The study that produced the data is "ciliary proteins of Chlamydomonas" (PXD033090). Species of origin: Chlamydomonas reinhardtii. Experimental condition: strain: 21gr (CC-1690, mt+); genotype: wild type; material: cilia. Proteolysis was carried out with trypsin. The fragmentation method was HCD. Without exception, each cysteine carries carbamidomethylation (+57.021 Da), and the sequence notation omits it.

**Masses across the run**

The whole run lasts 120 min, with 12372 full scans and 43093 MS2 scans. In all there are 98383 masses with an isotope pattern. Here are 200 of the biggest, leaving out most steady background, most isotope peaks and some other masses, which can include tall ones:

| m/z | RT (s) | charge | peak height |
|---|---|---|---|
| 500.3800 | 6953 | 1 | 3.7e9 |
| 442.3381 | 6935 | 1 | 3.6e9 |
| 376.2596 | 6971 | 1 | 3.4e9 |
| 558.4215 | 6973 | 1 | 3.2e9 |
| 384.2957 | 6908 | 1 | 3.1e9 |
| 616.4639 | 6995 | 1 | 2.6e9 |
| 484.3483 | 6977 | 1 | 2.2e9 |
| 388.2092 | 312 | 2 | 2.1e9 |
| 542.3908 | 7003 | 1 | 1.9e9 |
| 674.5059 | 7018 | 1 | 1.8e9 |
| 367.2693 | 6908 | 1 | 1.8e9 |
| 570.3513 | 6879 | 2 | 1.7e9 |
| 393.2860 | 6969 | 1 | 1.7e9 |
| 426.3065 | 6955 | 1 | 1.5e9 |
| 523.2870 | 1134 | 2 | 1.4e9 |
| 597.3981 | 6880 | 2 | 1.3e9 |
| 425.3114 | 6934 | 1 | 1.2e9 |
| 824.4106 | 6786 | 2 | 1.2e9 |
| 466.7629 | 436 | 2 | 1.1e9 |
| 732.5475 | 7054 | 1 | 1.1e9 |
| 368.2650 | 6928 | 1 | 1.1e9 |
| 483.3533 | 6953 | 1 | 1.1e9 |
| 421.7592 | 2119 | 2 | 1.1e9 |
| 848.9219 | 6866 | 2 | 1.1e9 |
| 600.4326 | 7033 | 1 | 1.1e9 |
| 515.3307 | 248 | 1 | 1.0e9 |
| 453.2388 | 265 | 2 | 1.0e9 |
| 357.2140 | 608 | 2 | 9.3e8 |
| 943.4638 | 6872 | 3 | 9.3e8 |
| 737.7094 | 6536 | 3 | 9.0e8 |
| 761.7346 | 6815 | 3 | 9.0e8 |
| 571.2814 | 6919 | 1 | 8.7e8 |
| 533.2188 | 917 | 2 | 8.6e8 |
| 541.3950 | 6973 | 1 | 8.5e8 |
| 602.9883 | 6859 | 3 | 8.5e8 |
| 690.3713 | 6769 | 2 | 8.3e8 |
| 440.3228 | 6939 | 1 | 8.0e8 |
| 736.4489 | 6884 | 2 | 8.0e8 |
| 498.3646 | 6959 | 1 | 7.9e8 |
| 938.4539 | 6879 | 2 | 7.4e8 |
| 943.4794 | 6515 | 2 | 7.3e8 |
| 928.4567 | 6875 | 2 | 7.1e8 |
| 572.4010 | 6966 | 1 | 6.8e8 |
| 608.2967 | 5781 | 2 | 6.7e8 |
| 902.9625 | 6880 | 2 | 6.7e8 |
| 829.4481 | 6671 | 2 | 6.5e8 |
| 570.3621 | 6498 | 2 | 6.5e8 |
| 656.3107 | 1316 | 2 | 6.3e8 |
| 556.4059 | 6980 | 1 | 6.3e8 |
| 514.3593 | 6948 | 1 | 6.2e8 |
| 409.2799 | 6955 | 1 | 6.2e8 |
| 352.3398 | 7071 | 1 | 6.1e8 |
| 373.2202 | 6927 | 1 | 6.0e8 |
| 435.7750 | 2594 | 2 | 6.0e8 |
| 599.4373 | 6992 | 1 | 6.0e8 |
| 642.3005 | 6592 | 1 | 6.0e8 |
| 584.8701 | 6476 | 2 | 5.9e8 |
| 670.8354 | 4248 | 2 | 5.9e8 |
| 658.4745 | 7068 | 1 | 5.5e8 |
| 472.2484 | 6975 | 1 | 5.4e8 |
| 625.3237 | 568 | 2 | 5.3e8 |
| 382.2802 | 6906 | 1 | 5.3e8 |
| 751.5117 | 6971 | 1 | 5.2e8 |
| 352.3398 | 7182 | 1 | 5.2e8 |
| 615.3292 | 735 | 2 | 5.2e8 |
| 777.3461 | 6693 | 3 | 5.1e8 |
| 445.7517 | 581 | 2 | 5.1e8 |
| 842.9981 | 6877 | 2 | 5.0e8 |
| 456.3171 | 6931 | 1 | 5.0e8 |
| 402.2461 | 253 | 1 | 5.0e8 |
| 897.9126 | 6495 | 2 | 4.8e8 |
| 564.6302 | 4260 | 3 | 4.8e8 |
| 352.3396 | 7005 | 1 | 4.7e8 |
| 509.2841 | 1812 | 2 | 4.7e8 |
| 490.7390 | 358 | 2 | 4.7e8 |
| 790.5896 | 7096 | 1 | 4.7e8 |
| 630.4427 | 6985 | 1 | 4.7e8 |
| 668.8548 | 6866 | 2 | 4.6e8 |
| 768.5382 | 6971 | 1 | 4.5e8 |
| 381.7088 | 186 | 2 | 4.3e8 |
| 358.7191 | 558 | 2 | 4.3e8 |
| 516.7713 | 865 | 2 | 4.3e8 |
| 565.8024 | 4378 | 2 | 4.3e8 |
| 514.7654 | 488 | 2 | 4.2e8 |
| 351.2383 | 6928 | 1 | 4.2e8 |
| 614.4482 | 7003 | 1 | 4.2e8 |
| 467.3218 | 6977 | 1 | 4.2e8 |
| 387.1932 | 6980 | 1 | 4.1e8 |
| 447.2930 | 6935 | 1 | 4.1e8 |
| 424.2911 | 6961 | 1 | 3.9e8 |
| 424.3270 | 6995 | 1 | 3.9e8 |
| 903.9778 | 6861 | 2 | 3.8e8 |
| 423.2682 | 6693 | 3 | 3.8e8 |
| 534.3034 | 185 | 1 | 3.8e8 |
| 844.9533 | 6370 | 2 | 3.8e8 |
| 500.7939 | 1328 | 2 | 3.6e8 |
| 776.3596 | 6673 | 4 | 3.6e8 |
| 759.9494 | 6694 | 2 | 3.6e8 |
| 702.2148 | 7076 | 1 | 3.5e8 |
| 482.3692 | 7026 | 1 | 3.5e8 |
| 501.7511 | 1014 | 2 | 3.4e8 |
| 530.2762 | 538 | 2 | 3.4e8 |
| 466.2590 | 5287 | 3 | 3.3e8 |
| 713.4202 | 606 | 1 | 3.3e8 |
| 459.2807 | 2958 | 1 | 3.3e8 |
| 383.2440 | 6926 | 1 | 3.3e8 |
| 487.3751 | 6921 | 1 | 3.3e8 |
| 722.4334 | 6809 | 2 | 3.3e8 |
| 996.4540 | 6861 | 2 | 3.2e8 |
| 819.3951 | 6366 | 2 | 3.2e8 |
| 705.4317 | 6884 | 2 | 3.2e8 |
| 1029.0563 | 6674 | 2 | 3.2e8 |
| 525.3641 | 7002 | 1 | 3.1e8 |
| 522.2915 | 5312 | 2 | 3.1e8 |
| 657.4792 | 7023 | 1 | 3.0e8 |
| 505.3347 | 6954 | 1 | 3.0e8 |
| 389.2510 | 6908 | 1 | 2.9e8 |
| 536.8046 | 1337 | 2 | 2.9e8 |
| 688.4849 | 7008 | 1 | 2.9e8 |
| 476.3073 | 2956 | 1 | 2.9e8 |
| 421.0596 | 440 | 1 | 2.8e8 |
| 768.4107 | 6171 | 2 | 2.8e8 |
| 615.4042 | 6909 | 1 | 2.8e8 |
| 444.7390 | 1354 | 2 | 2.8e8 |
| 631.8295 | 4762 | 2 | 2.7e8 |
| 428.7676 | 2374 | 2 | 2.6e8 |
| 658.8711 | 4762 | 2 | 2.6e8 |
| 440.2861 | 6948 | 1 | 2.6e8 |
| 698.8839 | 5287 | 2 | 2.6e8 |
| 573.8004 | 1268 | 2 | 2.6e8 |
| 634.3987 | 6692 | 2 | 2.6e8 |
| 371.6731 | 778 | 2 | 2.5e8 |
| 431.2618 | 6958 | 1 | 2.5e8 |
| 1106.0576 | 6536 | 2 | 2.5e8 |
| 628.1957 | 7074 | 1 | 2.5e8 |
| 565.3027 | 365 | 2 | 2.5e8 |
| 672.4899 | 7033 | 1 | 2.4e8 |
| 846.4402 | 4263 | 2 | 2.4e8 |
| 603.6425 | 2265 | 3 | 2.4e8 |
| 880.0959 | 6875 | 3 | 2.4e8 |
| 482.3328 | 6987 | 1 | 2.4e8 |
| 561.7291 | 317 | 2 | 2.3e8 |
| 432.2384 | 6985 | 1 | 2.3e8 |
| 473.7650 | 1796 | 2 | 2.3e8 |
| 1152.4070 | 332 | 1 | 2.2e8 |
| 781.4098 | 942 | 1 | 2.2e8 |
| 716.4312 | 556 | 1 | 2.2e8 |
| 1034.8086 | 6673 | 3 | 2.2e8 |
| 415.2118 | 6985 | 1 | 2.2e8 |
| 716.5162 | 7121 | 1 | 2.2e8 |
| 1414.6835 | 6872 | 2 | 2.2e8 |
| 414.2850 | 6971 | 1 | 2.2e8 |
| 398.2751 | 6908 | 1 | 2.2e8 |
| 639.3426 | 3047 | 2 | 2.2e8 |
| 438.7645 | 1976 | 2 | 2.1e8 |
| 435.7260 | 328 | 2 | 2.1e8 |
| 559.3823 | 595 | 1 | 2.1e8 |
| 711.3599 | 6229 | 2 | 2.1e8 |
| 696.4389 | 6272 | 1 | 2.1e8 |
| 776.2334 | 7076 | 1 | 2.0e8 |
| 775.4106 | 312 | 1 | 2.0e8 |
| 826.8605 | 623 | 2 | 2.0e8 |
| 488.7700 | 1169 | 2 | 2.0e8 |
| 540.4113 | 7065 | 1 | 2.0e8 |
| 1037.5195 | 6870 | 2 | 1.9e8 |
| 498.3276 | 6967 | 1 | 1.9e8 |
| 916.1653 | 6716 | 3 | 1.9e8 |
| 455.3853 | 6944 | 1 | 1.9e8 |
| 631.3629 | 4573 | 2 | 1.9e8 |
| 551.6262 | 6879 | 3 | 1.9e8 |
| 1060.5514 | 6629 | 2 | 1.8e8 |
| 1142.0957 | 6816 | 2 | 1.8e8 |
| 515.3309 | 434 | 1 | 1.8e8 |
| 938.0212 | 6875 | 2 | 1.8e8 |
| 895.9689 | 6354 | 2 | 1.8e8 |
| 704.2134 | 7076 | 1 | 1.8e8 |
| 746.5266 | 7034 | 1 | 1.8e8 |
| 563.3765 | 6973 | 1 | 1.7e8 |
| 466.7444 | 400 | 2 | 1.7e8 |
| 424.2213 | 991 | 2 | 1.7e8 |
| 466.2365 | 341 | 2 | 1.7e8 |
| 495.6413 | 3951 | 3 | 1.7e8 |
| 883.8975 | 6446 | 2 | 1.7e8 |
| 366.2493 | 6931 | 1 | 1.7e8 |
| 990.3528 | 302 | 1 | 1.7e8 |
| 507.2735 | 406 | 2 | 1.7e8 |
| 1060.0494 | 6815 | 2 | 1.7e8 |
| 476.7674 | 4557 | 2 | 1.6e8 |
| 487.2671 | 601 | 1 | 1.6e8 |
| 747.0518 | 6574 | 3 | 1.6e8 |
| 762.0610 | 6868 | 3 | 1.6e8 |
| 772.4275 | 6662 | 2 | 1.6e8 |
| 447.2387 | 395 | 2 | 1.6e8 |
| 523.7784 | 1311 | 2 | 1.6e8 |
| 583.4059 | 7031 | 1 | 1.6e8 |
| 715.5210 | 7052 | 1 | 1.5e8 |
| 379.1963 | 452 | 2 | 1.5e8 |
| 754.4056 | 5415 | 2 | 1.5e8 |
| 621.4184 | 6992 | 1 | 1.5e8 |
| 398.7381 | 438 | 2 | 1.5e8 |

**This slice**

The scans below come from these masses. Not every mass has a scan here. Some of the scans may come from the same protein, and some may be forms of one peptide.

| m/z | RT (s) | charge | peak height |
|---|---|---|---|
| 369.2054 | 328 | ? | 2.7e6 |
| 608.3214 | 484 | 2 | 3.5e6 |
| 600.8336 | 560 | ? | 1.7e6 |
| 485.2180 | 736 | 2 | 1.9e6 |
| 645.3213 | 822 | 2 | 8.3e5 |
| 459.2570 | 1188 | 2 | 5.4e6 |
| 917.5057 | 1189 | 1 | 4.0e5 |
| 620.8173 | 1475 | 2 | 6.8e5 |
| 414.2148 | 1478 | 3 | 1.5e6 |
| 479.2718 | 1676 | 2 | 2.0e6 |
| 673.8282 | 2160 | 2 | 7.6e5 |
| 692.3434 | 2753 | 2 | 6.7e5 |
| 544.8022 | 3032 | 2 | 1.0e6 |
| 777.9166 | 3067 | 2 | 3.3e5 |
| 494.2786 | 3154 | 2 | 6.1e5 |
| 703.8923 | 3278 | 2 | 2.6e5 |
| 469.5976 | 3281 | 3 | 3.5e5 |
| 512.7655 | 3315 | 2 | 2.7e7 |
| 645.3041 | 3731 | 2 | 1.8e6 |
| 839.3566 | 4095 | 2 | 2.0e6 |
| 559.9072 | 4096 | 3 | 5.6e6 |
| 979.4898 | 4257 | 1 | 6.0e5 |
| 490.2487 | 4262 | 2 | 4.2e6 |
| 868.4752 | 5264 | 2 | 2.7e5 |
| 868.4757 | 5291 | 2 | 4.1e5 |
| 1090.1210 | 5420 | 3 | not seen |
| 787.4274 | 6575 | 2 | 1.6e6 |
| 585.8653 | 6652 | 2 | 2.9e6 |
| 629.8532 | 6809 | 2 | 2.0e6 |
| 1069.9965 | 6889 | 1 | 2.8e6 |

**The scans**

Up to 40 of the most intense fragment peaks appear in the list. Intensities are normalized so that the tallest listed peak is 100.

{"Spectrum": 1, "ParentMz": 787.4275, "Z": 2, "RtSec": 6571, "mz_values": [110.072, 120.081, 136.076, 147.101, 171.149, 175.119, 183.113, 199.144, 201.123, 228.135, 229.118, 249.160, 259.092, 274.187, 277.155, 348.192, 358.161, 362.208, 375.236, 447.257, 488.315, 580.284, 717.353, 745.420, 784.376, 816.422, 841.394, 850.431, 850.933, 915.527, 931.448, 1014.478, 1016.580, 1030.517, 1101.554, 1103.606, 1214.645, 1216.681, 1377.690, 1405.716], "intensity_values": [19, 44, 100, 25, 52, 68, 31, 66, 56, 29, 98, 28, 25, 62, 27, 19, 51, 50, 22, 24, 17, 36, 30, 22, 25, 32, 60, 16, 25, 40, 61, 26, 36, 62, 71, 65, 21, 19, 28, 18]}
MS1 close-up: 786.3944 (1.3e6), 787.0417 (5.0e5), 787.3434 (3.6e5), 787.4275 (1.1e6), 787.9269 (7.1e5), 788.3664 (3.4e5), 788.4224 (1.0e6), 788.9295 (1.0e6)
Marked peaks:
y1 175.119
y3 375.236
y4 488.315
y6 745.420
y8 915.527
y9 1016.580
y10 1103.606
y11 1216.681
b2 229.118
b3 358.161
a2 201.123
ID: VEELSTGLQEISIR, 99%

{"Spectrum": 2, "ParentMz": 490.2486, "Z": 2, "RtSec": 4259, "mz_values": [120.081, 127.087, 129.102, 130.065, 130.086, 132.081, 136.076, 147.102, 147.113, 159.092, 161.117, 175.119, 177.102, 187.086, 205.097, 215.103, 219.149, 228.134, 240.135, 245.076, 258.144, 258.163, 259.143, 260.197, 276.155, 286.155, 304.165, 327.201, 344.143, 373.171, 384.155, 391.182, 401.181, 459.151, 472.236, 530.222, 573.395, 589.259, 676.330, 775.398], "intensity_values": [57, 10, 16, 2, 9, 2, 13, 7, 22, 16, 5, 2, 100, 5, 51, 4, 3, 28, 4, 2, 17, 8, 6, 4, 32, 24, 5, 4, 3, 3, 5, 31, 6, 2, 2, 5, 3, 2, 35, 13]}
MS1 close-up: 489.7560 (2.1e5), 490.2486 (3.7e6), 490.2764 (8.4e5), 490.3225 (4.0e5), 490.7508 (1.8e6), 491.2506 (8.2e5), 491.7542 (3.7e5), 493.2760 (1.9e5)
Marked peaks:
y1 147.113
y2 276.155
y3 391.182
y5 676.330
y6 775.398
b2 205.097
b3 304.165
y1-H2O 129.102
y1-NH3 130.086
y2-H2O 258.144
y3-H2O 373.171
b2-H2O 187.086
b3-H2O 286.155
b4-H2O 472.236
a2 177.102
int VD 215.103
int DE 245.076
int VDE 344.143
int WVD 401.181
int WVDE 530.222
F immonium 120.081
W immonium 159.092
ID: GFVWVDEK, 98%

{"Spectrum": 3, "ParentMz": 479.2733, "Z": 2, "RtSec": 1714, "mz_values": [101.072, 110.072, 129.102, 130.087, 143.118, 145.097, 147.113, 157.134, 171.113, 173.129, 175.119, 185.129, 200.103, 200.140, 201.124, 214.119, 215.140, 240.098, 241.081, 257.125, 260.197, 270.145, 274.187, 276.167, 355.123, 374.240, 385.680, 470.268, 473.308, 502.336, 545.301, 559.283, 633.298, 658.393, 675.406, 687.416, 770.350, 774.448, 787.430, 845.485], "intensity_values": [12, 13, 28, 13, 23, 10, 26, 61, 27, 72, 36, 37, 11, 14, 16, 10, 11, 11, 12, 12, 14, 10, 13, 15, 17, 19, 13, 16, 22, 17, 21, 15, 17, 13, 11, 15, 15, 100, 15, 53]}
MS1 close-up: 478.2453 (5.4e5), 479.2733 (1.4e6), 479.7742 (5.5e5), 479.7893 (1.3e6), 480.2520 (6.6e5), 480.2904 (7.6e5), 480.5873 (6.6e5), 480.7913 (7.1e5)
Marked peaks:
y1 175.119
y2 274.187
y5 545.301
y6 658.393
y7 787.430
b2 171.113
a2 143.118
parent-H2O^2 470.268
ID: VAELAAEVR, 85% or anything else, 15%

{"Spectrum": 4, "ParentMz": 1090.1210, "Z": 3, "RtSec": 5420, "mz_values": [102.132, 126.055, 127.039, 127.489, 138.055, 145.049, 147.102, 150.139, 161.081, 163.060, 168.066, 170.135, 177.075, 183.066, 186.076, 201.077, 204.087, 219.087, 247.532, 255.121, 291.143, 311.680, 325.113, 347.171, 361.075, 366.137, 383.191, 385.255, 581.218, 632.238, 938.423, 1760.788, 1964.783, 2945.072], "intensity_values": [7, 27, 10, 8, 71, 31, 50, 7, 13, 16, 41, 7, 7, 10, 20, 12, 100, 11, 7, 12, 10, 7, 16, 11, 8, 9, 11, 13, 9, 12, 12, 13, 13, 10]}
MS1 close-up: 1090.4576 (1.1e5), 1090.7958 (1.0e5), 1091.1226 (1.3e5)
Marked peaks: nothing assigned
ID: unassigned

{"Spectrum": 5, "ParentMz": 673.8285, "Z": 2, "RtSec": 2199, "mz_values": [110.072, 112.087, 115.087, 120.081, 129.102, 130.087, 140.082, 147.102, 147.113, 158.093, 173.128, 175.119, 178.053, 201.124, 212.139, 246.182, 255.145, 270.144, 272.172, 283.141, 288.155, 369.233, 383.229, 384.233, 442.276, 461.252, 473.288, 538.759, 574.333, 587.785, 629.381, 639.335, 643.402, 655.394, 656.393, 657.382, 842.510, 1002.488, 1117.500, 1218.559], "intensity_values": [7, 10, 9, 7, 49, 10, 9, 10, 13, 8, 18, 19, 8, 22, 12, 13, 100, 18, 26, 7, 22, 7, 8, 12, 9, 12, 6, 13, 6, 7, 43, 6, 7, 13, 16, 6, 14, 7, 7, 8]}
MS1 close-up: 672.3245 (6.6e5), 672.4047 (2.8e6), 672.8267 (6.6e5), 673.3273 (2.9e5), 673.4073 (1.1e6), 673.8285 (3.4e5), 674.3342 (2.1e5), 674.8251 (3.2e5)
Marked peaks:
y1 147.113
y2 246.182
y5 639.335
y8 1002.488
y9 1117.500
y10 1218.559
y1-H2O 129.102
y1-NH3 130.087
b2-H2O 212.139
F immonium 120.081
ID: KTDFSEYTEVK, 90%

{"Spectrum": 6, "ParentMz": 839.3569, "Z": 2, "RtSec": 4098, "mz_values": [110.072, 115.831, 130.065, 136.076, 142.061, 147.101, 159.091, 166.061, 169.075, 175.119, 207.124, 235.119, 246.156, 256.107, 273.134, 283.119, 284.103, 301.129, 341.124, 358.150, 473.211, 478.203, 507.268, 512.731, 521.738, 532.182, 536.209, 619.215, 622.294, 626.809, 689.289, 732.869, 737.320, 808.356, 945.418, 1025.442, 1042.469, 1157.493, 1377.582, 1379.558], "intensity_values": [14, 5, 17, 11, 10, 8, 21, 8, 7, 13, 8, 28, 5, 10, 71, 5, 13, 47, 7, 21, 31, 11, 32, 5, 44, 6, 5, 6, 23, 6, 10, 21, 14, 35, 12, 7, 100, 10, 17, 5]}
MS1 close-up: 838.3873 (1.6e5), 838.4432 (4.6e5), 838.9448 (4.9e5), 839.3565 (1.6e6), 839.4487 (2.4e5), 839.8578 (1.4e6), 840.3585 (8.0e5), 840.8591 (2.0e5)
Marked peaks:
y1 175.119
y2 246.156
y4 507.268
y5 622.294
y6 737.320
y7 808.356
y8 945.418
y8^2 473.211
y9 1042.469
y9^2 521.738
y10 1157.493
y12 1377.582
y12^2 689.289
b2 301.129
b3 358.150
y9-NH3 1025.442
y9-H2O^2 512.731
b2-H2O 283.119
b2-NH3 284.103
b3-NH3 341.124
b5-NH3 619.215
a2 273.134
int PH-CO 207.124
int PH 235.119
int PHADD 536.209
H immonium 110.072
Y immonium 136.076
W immonium 159.091
ID: NWGYDPHADDFNAR, 99%

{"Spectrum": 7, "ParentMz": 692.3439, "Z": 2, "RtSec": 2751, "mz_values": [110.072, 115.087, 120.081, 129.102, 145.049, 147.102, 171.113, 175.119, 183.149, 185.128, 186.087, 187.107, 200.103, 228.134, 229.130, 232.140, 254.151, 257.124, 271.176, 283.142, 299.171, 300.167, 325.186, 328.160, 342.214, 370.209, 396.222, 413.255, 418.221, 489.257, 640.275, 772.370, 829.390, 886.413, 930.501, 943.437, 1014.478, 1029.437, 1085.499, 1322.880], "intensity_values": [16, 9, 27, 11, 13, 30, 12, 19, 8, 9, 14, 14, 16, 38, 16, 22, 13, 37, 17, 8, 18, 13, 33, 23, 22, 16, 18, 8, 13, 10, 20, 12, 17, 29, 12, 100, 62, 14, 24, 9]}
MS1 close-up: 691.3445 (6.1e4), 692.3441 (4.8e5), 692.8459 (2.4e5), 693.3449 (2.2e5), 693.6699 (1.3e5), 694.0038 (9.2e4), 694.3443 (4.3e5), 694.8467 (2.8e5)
Marked peaks:
y1 175.119
y2 232.140
y3 418.221
y4 489.257
y7 772.370
y8 829.390
y9 886.413
y10 943.437
y11 1014.478
y12 1085.499
b2 171.113
b3 228.134
b4 299.171
b5 370.209
a4 271.176
a5 342.214
int GGA 186.087
int GAA 200.103
int GGAA 257.124
ID: LGGAAAGGGGPEAWGR, 99%

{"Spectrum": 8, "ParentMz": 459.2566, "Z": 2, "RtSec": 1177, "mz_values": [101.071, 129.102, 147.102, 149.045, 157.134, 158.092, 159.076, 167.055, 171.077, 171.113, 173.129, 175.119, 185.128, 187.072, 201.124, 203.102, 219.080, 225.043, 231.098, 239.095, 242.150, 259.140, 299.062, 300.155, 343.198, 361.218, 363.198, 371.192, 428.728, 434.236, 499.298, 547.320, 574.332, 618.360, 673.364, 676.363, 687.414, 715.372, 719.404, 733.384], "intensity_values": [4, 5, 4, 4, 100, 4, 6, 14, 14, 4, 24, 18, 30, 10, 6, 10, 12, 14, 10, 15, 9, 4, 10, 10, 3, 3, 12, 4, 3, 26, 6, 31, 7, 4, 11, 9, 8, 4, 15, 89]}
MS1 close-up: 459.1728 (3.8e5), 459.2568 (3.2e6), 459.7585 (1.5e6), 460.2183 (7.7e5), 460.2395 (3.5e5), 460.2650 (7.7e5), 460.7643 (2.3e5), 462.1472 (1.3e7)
Marked peaks:
y1 175.119
y3 363.198
y4 434.236
y5 547.320
y6 676.363
y7 733.384
b2 185.128
b3 242.150
b4 371.192
y1-NH3 158.092
y2-NH3 259.140
y7-H2O 715.372
a2 157.134
a4 343.198
int AS 159.076
int LG 171.113
int GE 187.072
int LGE 300.155
ID: ALGELASTR, 99%

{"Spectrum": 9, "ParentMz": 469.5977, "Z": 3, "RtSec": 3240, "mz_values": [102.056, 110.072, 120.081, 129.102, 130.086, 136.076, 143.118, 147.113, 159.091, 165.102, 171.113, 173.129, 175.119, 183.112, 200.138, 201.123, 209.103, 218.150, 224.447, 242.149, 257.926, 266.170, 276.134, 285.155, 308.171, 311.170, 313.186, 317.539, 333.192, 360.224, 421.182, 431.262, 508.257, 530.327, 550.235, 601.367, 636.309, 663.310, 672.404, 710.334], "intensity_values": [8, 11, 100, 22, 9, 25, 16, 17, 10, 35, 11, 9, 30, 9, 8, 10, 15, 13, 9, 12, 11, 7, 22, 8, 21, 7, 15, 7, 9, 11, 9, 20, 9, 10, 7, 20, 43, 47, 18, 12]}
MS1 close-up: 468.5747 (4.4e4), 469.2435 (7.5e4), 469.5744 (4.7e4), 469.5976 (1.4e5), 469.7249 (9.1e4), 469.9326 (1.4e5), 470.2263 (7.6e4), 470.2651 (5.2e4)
Marked peaks:
y1 147.113
y2 218.150
y4 360.224
y5 431.262
y6 530.327
y7 601.367
y8 672.404
b2 209.103
b3 308.171
b6 636.309
y1-H2O 129.102
y1-NH3 130.086
y2-H2O 200.138
y2-NH3 201.123
int VAA 242.149
int AAAA 285.155
int AAVA 313.186
E immonium 102.056
H immonium 110.072
ID: AHVAEQVAAVAAAAK, 99%

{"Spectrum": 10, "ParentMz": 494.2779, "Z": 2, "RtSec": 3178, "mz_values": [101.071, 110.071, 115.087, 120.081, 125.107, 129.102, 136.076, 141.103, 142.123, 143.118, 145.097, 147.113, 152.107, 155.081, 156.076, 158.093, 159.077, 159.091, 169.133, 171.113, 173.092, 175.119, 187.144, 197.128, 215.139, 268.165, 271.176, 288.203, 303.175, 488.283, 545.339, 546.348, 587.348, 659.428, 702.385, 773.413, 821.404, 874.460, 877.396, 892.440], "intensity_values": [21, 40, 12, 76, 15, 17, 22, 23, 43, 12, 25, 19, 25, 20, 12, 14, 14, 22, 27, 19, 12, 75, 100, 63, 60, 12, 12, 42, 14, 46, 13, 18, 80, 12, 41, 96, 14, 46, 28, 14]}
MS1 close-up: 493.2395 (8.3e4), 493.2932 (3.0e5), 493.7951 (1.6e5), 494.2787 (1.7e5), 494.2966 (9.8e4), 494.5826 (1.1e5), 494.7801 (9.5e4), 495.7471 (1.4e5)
Marked peaks:
y1 175.119
y2 288.203
y4 488.283
y5 587.348
y6 702.385
y7 773.413
y8 874.460
b2 215.139
y1-NH3 158.093
y2-NH3 271.176
b2-H2O 197.128
b3-H2O 268.165
a2 187.144
int VA-CO 143.118
int TA-CO 145.097
int TA-H2O 155.081
int VA 171.113
int TA 173.092
ID: LTADVAELR, 99%

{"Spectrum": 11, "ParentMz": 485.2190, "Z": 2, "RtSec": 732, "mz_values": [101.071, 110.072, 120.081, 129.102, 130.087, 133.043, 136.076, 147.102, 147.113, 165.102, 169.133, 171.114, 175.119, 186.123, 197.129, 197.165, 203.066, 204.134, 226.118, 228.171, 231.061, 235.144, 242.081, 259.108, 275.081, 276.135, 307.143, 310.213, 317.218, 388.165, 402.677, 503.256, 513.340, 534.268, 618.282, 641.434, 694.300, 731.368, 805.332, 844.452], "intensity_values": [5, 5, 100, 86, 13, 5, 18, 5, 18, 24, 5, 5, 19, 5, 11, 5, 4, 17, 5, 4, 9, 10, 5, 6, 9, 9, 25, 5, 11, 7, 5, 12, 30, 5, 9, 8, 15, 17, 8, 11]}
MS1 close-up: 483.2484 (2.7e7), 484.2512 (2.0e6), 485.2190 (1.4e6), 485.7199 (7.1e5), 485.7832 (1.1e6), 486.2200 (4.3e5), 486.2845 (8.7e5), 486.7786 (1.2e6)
Marked peaks:
y1 147.113
y2 307.143
y4 534.268
y5 694.300
b2 276.135
y1-H2O 129.102
y1-NH3 130.087
y6-NH3 805.332
b2-NH3 259.108
int CNI 388.165
Q immonium 101.071
F immonium 120.081
C(cam) immonium 133.043
ID: FQCNICK, 99%

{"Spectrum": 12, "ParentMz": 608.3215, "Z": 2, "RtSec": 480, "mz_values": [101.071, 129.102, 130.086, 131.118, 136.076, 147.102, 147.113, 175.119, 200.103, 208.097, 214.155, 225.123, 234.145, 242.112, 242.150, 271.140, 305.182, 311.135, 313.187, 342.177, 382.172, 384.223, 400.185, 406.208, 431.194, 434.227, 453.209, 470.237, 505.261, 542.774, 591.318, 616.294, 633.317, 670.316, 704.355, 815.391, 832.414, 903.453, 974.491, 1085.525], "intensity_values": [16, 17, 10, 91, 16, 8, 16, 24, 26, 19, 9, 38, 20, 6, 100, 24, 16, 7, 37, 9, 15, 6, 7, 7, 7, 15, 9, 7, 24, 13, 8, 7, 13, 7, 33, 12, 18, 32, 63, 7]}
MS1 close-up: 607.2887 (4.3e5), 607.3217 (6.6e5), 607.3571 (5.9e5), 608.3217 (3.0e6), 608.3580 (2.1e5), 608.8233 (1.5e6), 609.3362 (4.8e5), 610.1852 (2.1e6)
Marked peaks:
y1 147.113
y2 234.145
y3 305.182
y4 434.227
y5 505.261
y6 633.317
y7 704.355
y8 832.414
y9 903.453
y10 974.491
b2 242.150
b3 313.187
b4 384.223
y1-H2O 129.102
y1-NH3 130.086
y6-NH3 616.294
y8-NH3 815.391
y11-NH3 1085.525
y11-H2O^2 542.774
b2-NH3 225.123
a2 214.155
int QA 200.103
int QAA 271.140
int AAQA 342.177
int AQAE 400.185
Q immonium 101.071
ID: LQAAQAQAEASK, 99%

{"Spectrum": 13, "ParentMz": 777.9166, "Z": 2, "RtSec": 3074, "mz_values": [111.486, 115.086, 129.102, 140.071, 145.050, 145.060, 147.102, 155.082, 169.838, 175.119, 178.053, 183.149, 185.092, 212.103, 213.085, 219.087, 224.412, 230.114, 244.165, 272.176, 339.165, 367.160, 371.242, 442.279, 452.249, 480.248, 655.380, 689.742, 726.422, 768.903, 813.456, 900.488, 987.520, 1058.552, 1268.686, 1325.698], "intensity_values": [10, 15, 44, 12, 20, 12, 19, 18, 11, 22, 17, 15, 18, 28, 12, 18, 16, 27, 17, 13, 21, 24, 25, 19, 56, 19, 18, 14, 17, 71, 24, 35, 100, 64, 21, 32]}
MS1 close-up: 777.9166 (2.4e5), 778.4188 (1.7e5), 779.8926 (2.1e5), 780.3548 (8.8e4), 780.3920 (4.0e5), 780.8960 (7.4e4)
Marked peaks:
y1 175.119
y3 371.242
y4 442.279
y7 655.380
y8 726.422
y9 813.456
y10 900.488
y11 987.520
y12 1058.552
y14 1268.686
y15 1325.698
b2 230.114
b2-H2O 212.103
b2-NH3 213.085
b4-NH3 367.160
b5-NH3 480.248
parent-H2O^2 768.903
int GP 155.082
ID: QTGPLASSSAAAAAPVR, 99%

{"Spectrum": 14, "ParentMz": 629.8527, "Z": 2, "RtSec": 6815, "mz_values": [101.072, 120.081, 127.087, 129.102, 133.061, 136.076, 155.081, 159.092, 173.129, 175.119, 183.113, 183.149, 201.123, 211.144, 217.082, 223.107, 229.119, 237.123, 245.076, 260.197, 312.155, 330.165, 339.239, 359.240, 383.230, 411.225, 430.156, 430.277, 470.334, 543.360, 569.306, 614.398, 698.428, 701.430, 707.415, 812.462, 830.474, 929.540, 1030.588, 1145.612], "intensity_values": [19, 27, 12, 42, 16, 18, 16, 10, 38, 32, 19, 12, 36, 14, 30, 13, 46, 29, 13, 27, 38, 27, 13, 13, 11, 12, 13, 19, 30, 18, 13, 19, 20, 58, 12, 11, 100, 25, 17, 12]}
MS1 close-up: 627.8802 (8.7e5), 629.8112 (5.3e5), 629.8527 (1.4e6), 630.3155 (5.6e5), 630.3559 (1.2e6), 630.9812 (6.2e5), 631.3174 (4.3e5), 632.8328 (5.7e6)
Marked peaks:
y1 175.119
y3 359.240
y4 430.277
y5 543.360
y6 614.398
y7 701.430
y8 830.474
y9 929.540
y10 1030.588
y11 1145.612
b2 229.119
b3 330.165
y8-H2O 812.462
b3-H2O 312.155
b4-H2O 411.225
a2 201.123
int DT 217.082
ID: LDTVESALAALR, 99%

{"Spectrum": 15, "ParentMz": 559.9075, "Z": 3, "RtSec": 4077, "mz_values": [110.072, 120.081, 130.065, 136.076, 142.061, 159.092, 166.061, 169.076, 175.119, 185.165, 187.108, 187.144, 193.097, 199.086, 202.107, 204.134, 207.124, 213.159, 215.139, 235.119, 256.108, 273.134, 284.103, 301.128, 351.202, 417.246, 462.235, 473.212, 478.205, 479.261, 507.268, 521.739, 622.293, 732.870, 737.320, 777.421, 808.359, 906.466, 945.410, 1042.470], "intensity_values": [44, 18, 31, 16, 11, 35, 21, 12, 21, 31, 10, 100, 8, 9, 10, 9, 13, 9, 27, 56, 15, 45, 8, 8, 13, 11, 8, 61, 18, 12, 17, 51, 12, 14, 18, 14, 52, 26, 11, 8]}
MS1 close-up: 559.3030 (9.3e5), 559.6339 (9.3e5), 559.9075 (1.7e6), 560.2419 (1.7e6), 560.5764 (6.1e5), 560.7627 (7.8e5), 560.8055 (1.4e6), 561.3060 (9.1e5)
Same neutral mass as scan 6, in a different charge state and at about the same time. Recurring here: scan 6's y4, y5, y6, y7, y8, y8^2, y9 and y9^2.
Marked peaks:
y1 175.119
y4 507.268
y5 622.293
y6 737.320
y7 808.359
y8 945.410
y8^2 473.212
y9 1042.470
y9^2 521.739
b2 301.128
b2-NH3 284.103
a2 273.134
int PH-CO 207.124
int PH 235.119
H immonium 110.072
F immonium 120.081
Y immonium 136.076
W immonium 159.092
ID: NWGYDPHADDFNAR, 99%

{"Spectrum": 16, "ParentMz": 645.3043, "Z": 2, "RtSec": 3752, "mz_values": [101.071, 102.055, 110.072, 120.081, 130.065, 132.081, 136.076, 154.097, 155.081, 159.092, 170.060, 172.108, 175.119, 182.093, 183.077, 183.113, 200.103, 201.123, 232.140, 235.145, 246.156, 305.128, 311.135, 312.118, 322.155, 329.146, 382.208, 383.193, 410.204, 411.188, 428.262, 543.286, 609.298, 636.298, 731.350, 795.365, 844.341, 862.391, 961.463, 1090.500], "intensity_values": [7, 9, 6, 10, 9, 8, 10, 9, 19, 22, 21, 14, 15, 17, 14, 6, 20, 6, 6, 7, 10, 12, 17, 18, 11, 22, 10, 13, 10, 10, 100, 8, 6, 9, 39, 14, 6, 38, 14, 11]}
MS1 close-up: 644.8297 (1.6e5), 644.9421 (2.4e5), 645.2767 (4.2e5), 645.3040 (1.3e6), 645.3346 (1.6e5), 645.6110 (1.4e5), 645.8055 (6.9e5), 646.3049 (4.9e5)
Marked peaks:
y1 175.119
y2 232.140
y4 428.262
y5 543.286
y7 731.350
y8 862.391
y9 961.463
y10 1090.500
b2 200.103
b3 329.146
b2-H2O 182.093
b2-NH3 183.077
b3-H2O 311.135
b3-NH3 312.118
b4-H2O 410.204
b4-NH3 411.188
b8-H2O 844.341
a1 101.071
a2 172.108
parent-H2O^2 636.298
E immonium 102.055
ID: QAEVMGMDPVGR, 99%

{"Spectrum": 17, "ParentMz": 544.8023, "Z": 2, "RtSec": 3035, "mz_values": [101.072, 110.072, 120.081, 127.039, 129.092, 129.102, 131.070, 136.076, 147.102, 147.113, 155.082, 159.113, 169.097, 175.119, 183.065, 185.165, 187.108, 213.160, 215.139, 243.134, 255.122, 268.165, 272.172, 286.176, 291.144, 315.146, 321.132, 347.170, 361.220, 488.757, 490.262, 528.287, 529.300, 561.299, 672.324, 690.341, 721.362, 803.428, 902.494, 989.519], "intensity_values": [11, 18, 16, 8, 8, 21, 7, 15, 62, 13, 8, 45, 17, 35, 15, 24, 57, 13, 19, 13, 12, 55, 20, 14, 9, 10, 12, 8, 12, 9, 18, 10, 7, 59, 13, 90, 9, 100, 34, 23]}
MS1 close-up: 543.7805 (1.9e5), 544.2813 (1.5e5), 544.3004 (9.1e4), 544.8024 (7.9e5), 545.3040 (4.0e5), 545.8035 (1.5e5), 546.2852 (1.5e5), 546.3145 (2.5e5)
Marked peaks:
y1 175.119
y3 361.220
y4 490.262
y5 561.299
y6 690.341
y7 803.428
y8 902.494
y9 989.519
b2 187.108
b3 286.176
y6-H2O 672.324
b2-H2O 169.097
b3-H2O 268.165
a2 159.113
int VL-CO 185.165
int VL 213.160
int LE-CO 215.139
int LE 243.134
ID: VSVLEAEVSR, 99%

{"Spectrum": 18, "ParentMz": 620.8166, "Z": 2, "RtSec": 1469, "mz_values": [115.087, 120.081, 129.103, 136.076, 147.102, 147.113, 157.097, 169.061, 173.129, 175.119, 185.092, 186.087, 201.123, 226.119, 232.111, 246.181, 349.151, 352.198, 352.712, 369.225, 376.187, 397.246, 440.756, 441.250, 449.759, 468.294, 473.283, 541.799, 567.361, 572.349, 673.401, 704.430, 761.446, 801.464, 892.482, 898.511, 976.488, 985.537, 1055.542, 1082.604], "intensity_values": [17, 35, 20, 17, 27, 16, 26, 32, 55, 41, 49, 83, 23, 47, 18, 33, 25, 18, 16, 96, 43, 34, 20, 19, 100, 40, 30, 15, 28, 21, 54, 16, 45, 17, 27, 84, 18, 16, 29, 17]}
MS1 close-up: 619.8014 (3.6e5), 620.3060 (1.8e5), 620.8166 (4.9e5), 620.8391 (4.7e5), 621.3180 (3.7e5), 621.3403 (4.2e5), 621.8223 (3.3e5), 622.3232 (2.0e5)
Marked peaks:
y1 175.119
y3 369.225
y4 468.294
y5 567.361
y6^2 352.712
y7 761.446
y8 892.482
y9 1055.542
b2 186.087
b3 349.151
y3-NH3 352.198
b2-NH3 169.061
Y immonium 136.076
ID: GQYMGHVVPPR, 99%
Likely co-fragmented peptide: ASPSPQTVAVAGR [z=2] - y5 473.283, y6 572.349, y7 673.401, y9 898.511, y10 985.537

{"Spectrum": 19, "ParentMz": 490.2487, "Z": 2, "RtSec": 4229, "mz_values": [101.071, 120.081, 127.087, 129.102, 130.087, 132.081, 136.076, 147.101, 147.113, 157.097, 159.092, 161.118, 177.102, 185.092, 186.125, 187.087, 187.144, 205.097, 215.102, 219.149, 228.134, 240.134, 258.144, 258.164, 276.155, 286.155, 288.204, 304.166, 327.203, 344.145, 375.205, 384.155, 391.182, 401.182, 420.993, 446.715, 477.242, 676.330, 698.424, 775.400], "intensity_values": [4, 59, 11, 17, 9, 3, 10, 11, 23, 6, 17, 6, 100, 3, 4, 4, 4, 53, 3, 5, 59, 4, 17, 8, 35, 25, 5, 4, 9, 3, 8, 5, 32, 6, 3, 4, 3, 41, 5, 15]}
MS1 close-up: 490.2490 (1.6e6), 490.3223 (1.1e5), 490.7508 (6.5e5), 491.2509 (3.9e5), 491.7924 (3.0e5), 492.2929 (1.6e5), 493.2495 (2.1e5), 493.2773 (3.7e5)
Same precursor as scan 2. Shared peaks include that scan's b2, b3, y1, y2, y3, y5 and y6.
Marked peaks:
y1 147.113
y2 276.155
y3 391.182
y5 676.330
y6 775.400
b2 205.097
b3 304.166
y1-H2O 129.102
y1-NH3 130.087
y2-H2O 258.144
b2-H2O 187.087
b3-H2O 286.155
a2 177.102
int VD 215.102
int VDE 344.145
int WVD 401.182
F immonium 120.081
W immonium 159.092
ID: GFVWVDEK, 98%

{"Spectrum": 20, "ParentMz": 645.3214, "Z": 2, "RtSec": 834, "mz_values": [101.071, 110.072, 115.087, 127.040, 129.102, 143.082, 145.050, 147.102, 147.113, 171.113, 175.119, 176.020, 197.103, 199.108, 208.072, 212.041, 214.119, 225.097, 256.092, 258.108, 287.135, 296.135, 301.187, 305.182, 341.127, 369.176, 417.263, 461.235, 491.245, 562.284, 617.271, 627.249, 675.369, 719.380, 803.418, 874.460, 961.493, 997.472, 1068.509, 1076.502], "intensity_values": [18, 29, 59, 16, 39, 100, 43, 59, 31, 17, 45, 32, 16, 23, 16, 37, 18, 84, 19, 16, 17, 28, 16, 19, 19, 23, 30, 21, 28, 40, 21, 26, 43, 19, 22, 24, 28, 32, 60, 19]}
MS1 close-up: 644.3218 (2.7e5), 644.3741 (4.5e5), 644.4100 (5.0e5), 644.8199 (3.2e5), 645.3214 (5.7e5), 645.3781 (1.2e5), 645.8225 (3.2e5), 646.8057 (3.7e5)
Marked peaks:
y1 147.113
y3 305.182
y5 491.245
y6 562.284
y7 675.369
y8 803.418
y9 874.460
y10 961.493
b2 143.082
b3 214.119
y1-H2O 129.102
a2 115.087
int AAD 258.108
int SAQ 287.135
Q immonium 101.071
ID: AAADSAQLAADSAK, 99%

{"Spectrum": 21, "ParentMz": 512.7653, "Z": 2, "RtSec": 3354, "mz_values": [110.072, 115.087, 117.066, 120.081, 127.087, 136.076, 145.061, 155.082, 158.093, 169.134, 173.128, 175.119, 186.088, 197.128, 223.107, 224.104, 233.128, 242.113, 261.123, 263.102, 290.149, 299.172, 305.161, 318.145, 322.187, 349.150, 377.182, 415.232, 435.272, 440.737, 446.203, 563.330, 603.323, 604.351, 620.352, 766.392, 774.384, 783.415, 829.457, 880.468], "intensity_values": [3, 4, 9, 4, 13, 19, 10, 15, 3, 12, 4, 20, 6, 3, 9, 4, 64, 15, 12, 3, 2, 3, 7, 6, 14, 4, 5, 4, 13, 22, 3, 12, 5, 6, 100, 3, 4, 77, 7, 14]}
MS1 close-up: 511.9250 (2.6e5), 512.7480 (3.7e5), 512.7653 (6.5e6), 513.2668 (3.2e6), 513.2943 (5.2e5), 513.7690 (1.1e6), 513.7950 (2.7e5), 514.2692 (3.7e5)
Marked peaks: nothing assigned
ID: no peptide assigned

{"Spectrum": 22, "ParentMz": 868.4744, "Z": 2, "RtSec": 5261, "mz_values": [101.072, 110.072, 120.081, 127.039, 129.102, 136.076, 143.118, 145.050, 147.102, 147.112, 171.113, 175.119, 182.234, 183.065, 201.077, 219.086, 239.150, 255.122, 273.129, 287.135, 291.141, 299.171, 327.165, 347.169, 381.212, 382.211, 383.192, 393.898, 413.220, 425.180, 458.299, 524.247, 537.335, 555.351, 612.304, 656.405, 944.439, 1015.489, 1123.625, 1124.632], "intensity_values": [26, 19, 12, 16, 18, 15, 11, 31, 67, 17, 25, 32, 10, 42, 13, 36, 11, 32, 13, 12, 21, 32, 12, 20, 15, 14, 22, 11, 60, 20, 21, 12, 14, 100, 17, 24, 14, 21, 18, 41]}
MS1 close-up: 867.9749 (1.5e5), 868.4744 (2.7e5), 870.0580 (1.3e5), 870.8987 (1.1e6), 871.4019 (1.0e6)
Marked peaks:
y1 147.112
y4 458.299
y5 555.351
y6 656.405
y11 1123.625
b2 171.113
b3 299.171
b7 612.304
y1-H2O 129.102
y5-H2O 537.335
b6-NH3 524.247
a2 143.118
Q immonium 101.072
y11 13C 1124.632
ID: AVQAGNAPDALATPPLTK picked at isotope +1, 90%

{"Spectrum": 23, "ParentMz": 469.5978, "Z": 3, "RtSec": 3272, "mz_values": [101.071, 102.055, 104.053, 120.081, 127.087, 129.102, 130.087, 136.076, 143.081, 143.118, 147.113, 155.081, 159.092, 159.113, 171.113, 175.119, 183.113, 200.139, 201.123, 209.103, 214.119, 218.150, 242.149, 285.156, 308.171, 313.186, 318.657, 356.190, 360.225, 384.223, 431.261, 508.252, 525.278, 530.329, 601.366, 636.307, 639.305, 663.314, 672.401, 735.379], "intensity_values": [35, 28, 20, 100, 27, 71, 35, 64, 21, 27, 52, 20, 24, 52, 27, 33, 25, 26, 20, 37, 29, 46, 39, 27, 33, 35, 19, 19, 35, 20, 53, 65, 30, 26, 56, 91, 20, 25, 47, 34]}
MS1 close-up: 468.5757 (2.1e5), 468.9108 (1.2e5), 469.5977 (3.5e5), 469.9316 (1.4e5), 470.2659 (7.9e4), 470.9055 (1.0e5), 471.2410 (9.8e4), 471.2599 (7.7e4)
The same precursor as scan 9. The peaks in common include that scan's b6, y1, y2, y4, y5, y6, y7 and y8.
Marked peaks:
y1 147.113
y2 218.150
y4 360.225
y5 431.261
y6 530.329
y7 601.366
y8 672.401
b2 209.103
b3 308.171
b5 508.252
b6 636.307
b6^2 318.657
b7 735.379
y1-H2O 129.102
y1-NH3 130.087
y2-H2O 200.139
y2-NH3 201.123
int AA 143.081
int VA-CO 143.118
int VA 171.113
int AAA 214.119
int VAA 242.149
int AAAA 285.156
int AAVA 313.186
Q immonium 101.071
E immonium 102.055
ID: AHVAEQVAAVAAAAK, 99%

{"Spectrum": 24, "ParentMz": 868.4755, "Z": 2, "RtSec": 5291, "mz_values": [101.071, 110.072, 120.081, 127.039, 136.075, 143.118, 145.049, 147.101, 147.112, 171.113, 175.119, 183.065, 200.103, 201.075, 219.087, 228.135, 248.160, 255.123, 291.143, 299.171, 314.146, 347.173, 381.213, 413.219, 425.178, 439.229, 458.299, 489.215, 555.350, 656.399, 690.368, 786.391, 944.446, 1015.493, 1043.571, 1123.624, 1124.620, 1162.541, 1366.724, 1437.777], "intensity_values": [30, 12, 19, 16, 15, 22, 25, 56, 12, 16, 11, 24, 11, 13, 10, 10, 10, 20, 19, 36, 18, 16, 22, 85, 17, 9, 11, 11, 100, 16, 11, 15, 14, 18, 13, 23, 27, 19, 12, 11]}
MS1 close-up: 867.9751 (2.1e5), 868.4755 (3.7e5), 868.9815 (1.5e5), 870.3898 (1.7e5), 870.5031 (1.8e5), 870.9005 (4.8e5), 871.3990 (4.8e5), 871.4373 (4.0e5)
Marked peaks:
y1 147.112
y2 248.160
y4 458.299
y5 555.350
y6 656.399
y11 1123.624
b2 171.113
b3 299.171
a2 143.118
int AGNA 314.146
Q immonium 101.071
y11 13C 1124.620
ID: AVQAGNAPDALATPPLTK picked at isotope +1, 60% or AVQAGN[+0.9840]APDALATPPLTK, 30%
The 1 Da shift has two readings: isotope or deamidation.

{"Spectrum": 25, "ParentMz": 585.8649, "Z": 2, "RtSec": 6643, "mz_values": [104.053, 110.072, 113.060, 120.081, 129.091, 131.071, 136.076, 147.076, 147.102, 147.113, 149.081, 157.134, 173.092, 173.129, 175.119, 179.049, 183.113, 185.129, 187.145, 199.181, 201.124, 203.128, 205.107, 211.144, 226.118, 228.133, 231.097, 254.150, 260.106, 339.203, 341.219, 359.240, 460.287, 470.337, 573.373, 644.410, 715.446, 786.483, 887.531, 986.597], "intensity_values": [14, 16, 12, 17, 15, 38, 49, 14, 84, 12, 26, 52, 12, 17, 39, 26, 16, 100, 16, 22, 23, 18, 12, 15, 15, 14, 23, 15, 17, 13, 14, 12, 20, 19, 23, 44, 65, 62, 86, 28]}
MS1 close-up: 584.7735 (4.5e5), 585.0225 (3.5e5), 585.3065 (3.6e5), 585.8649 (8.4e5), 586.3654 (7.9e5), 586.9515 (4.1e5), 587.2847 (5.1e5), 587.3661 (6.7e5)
Marked peaks:
y1 175.119
y3 359.240
y4 460.287
y5 573.373
y6 644.410
y7 715.446
y8 786.483
y9 887.531
y10 986.597
b2 185.129
a2 157.134
int TA 173.092
int VT-CO 173.129
int VT-H2O 183.113
int VT 201.124
ID: LAVTAAALTALR, 99%

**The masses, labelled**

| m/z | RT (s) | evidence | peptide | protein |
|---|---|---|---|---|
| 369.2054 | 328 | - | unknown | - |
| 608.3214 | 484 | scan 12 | LQAAQAQAEASK | Uncharacterized protein (A0A2K3D7D0) |
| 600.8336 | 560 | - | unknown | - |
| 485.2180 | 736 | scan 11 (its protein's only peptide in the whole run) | FQCNICK | Uncharacterized protein (A8J518) (rests on one peptide) |
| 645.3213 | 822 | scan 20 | AAADSAQLAADSAK | Uncharacterized protein (A0A2K3D7D0) |
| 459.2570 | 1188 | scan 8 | ALGELASTR | Flagellar associated protein (A0A2K3DSZ7) |
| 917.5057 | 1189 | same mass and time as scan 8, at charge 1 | ALGELASTR | Flagellar associated protein (A0A2K3DSZ7) |
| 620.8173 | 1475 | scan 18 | GQYMGHVVPPR | Flagellar associated protein (A0A2K3DSZ7) |
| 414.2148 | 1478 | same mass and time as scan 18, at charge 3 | GQYMGHVVPPR | Flagellar associated protein (A0A2K3DSZ7) |
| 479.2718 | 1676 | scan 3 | VAELAAEVR | Uncharacterized protein (A0A2K3D7D0) |
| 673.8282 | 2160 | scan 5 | KTDFSEYTEVK | Flagellar associated protein (A0A2K3DSZ7) |
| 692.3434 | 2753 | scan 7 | LGGAAAGGGGPEAWGR | Uncharacterized protein (A0A2K3D7D0) |
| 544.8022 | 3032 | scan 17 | VSVLEAEVSR | Uncharacterized protein (A0A2K3D7D0) |
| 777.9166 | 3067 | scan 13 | QTGPLASSSAAAAAPVR | Uncharacterized protein (A0A2K3D7D0) |
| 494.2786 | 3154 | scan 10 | LTADVAELR | Uncharacterized protein (A0A2K3D7D0) |
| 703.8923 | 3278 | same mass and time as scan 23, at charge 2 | AHVAEQVAAVAAAAK | Uncharacterized protein (A0A2K3D7D0) |
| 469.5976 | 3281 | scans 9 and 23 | AHVAEQVAAVAAAAK | Uncharacterized protein (A0A2K3D7D0) |
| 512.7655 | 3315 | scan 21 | unknown | - |
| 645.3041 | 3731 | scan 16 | QAEVMGMDPVGR | Flagellar associated protein (A0A2K3DSZ7) |
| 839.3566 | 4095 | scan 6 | NWGYDPHADDFNAR | Flagellar associated protein (A0A2K3DSZ7) |
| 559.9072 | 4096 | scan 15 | NWGYDPHADDFNAR | Flagellar associated protein (A0A2K3DSZ7) |
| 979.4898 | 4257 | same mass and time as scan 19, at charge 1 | GFVWVDEK | Flagellar associated protein (A0A2K3DSZ7) |
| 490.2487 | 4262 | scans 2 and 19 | GFVWVDEK | Flagellar associated protein (A0A2K3DSZ7) |
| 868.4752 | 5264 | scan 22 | AVQAGNAPDALATPPLTK picked at isotope +1 | Uncharacterized protein (A0A2K3D7D0) |
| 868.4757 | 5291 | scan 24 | AVQAGNAPDALATPPLTK picked at isotope +1 (uncertain) | Uncharacterized protein (A0A2K3D7D0) |
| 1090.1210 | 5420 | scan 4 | unknown | - |
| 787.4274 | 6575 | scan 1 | VEELSTGLQEISIR | Uncharacterized protein (A0A2K3D7D0) |
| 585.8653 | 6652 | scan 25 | LAVTAAALTALR | Uncharacterized protein (A0A2K3D7D0) |
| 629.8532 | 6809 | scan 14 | LDTVESALAALR | Uncharacterized protein (A0A2K3D7D0) |
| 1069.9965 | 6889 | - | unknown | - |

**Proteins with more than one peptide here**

- Scans 1, 3, 7, 9, 10, 12, 13, 14, 17, 20, 22, 23, 24 and 25: 12 peptides of Uncharacterized protein (CHLRE_11g467580v5, A0A2K3D7D0). These scans cover residues 489-504, 511-527, 643-668, 715-729, 1170-1178, 1316-1325, 1641-1654, 1738-1746, 1811-1828, 1859-1870 and 2193-2204 of its 2613 residues.
- Scans 2, 5, 6, 8, 15, 16, 18 and 19: 6 peptides of Flagellar associated protein (CHLRE_05g238280v5, A0A2K3DSZ7). These scans cover residues 11-24, 43-51, 93-111, 163-174 and 222-232 of its 240 residues.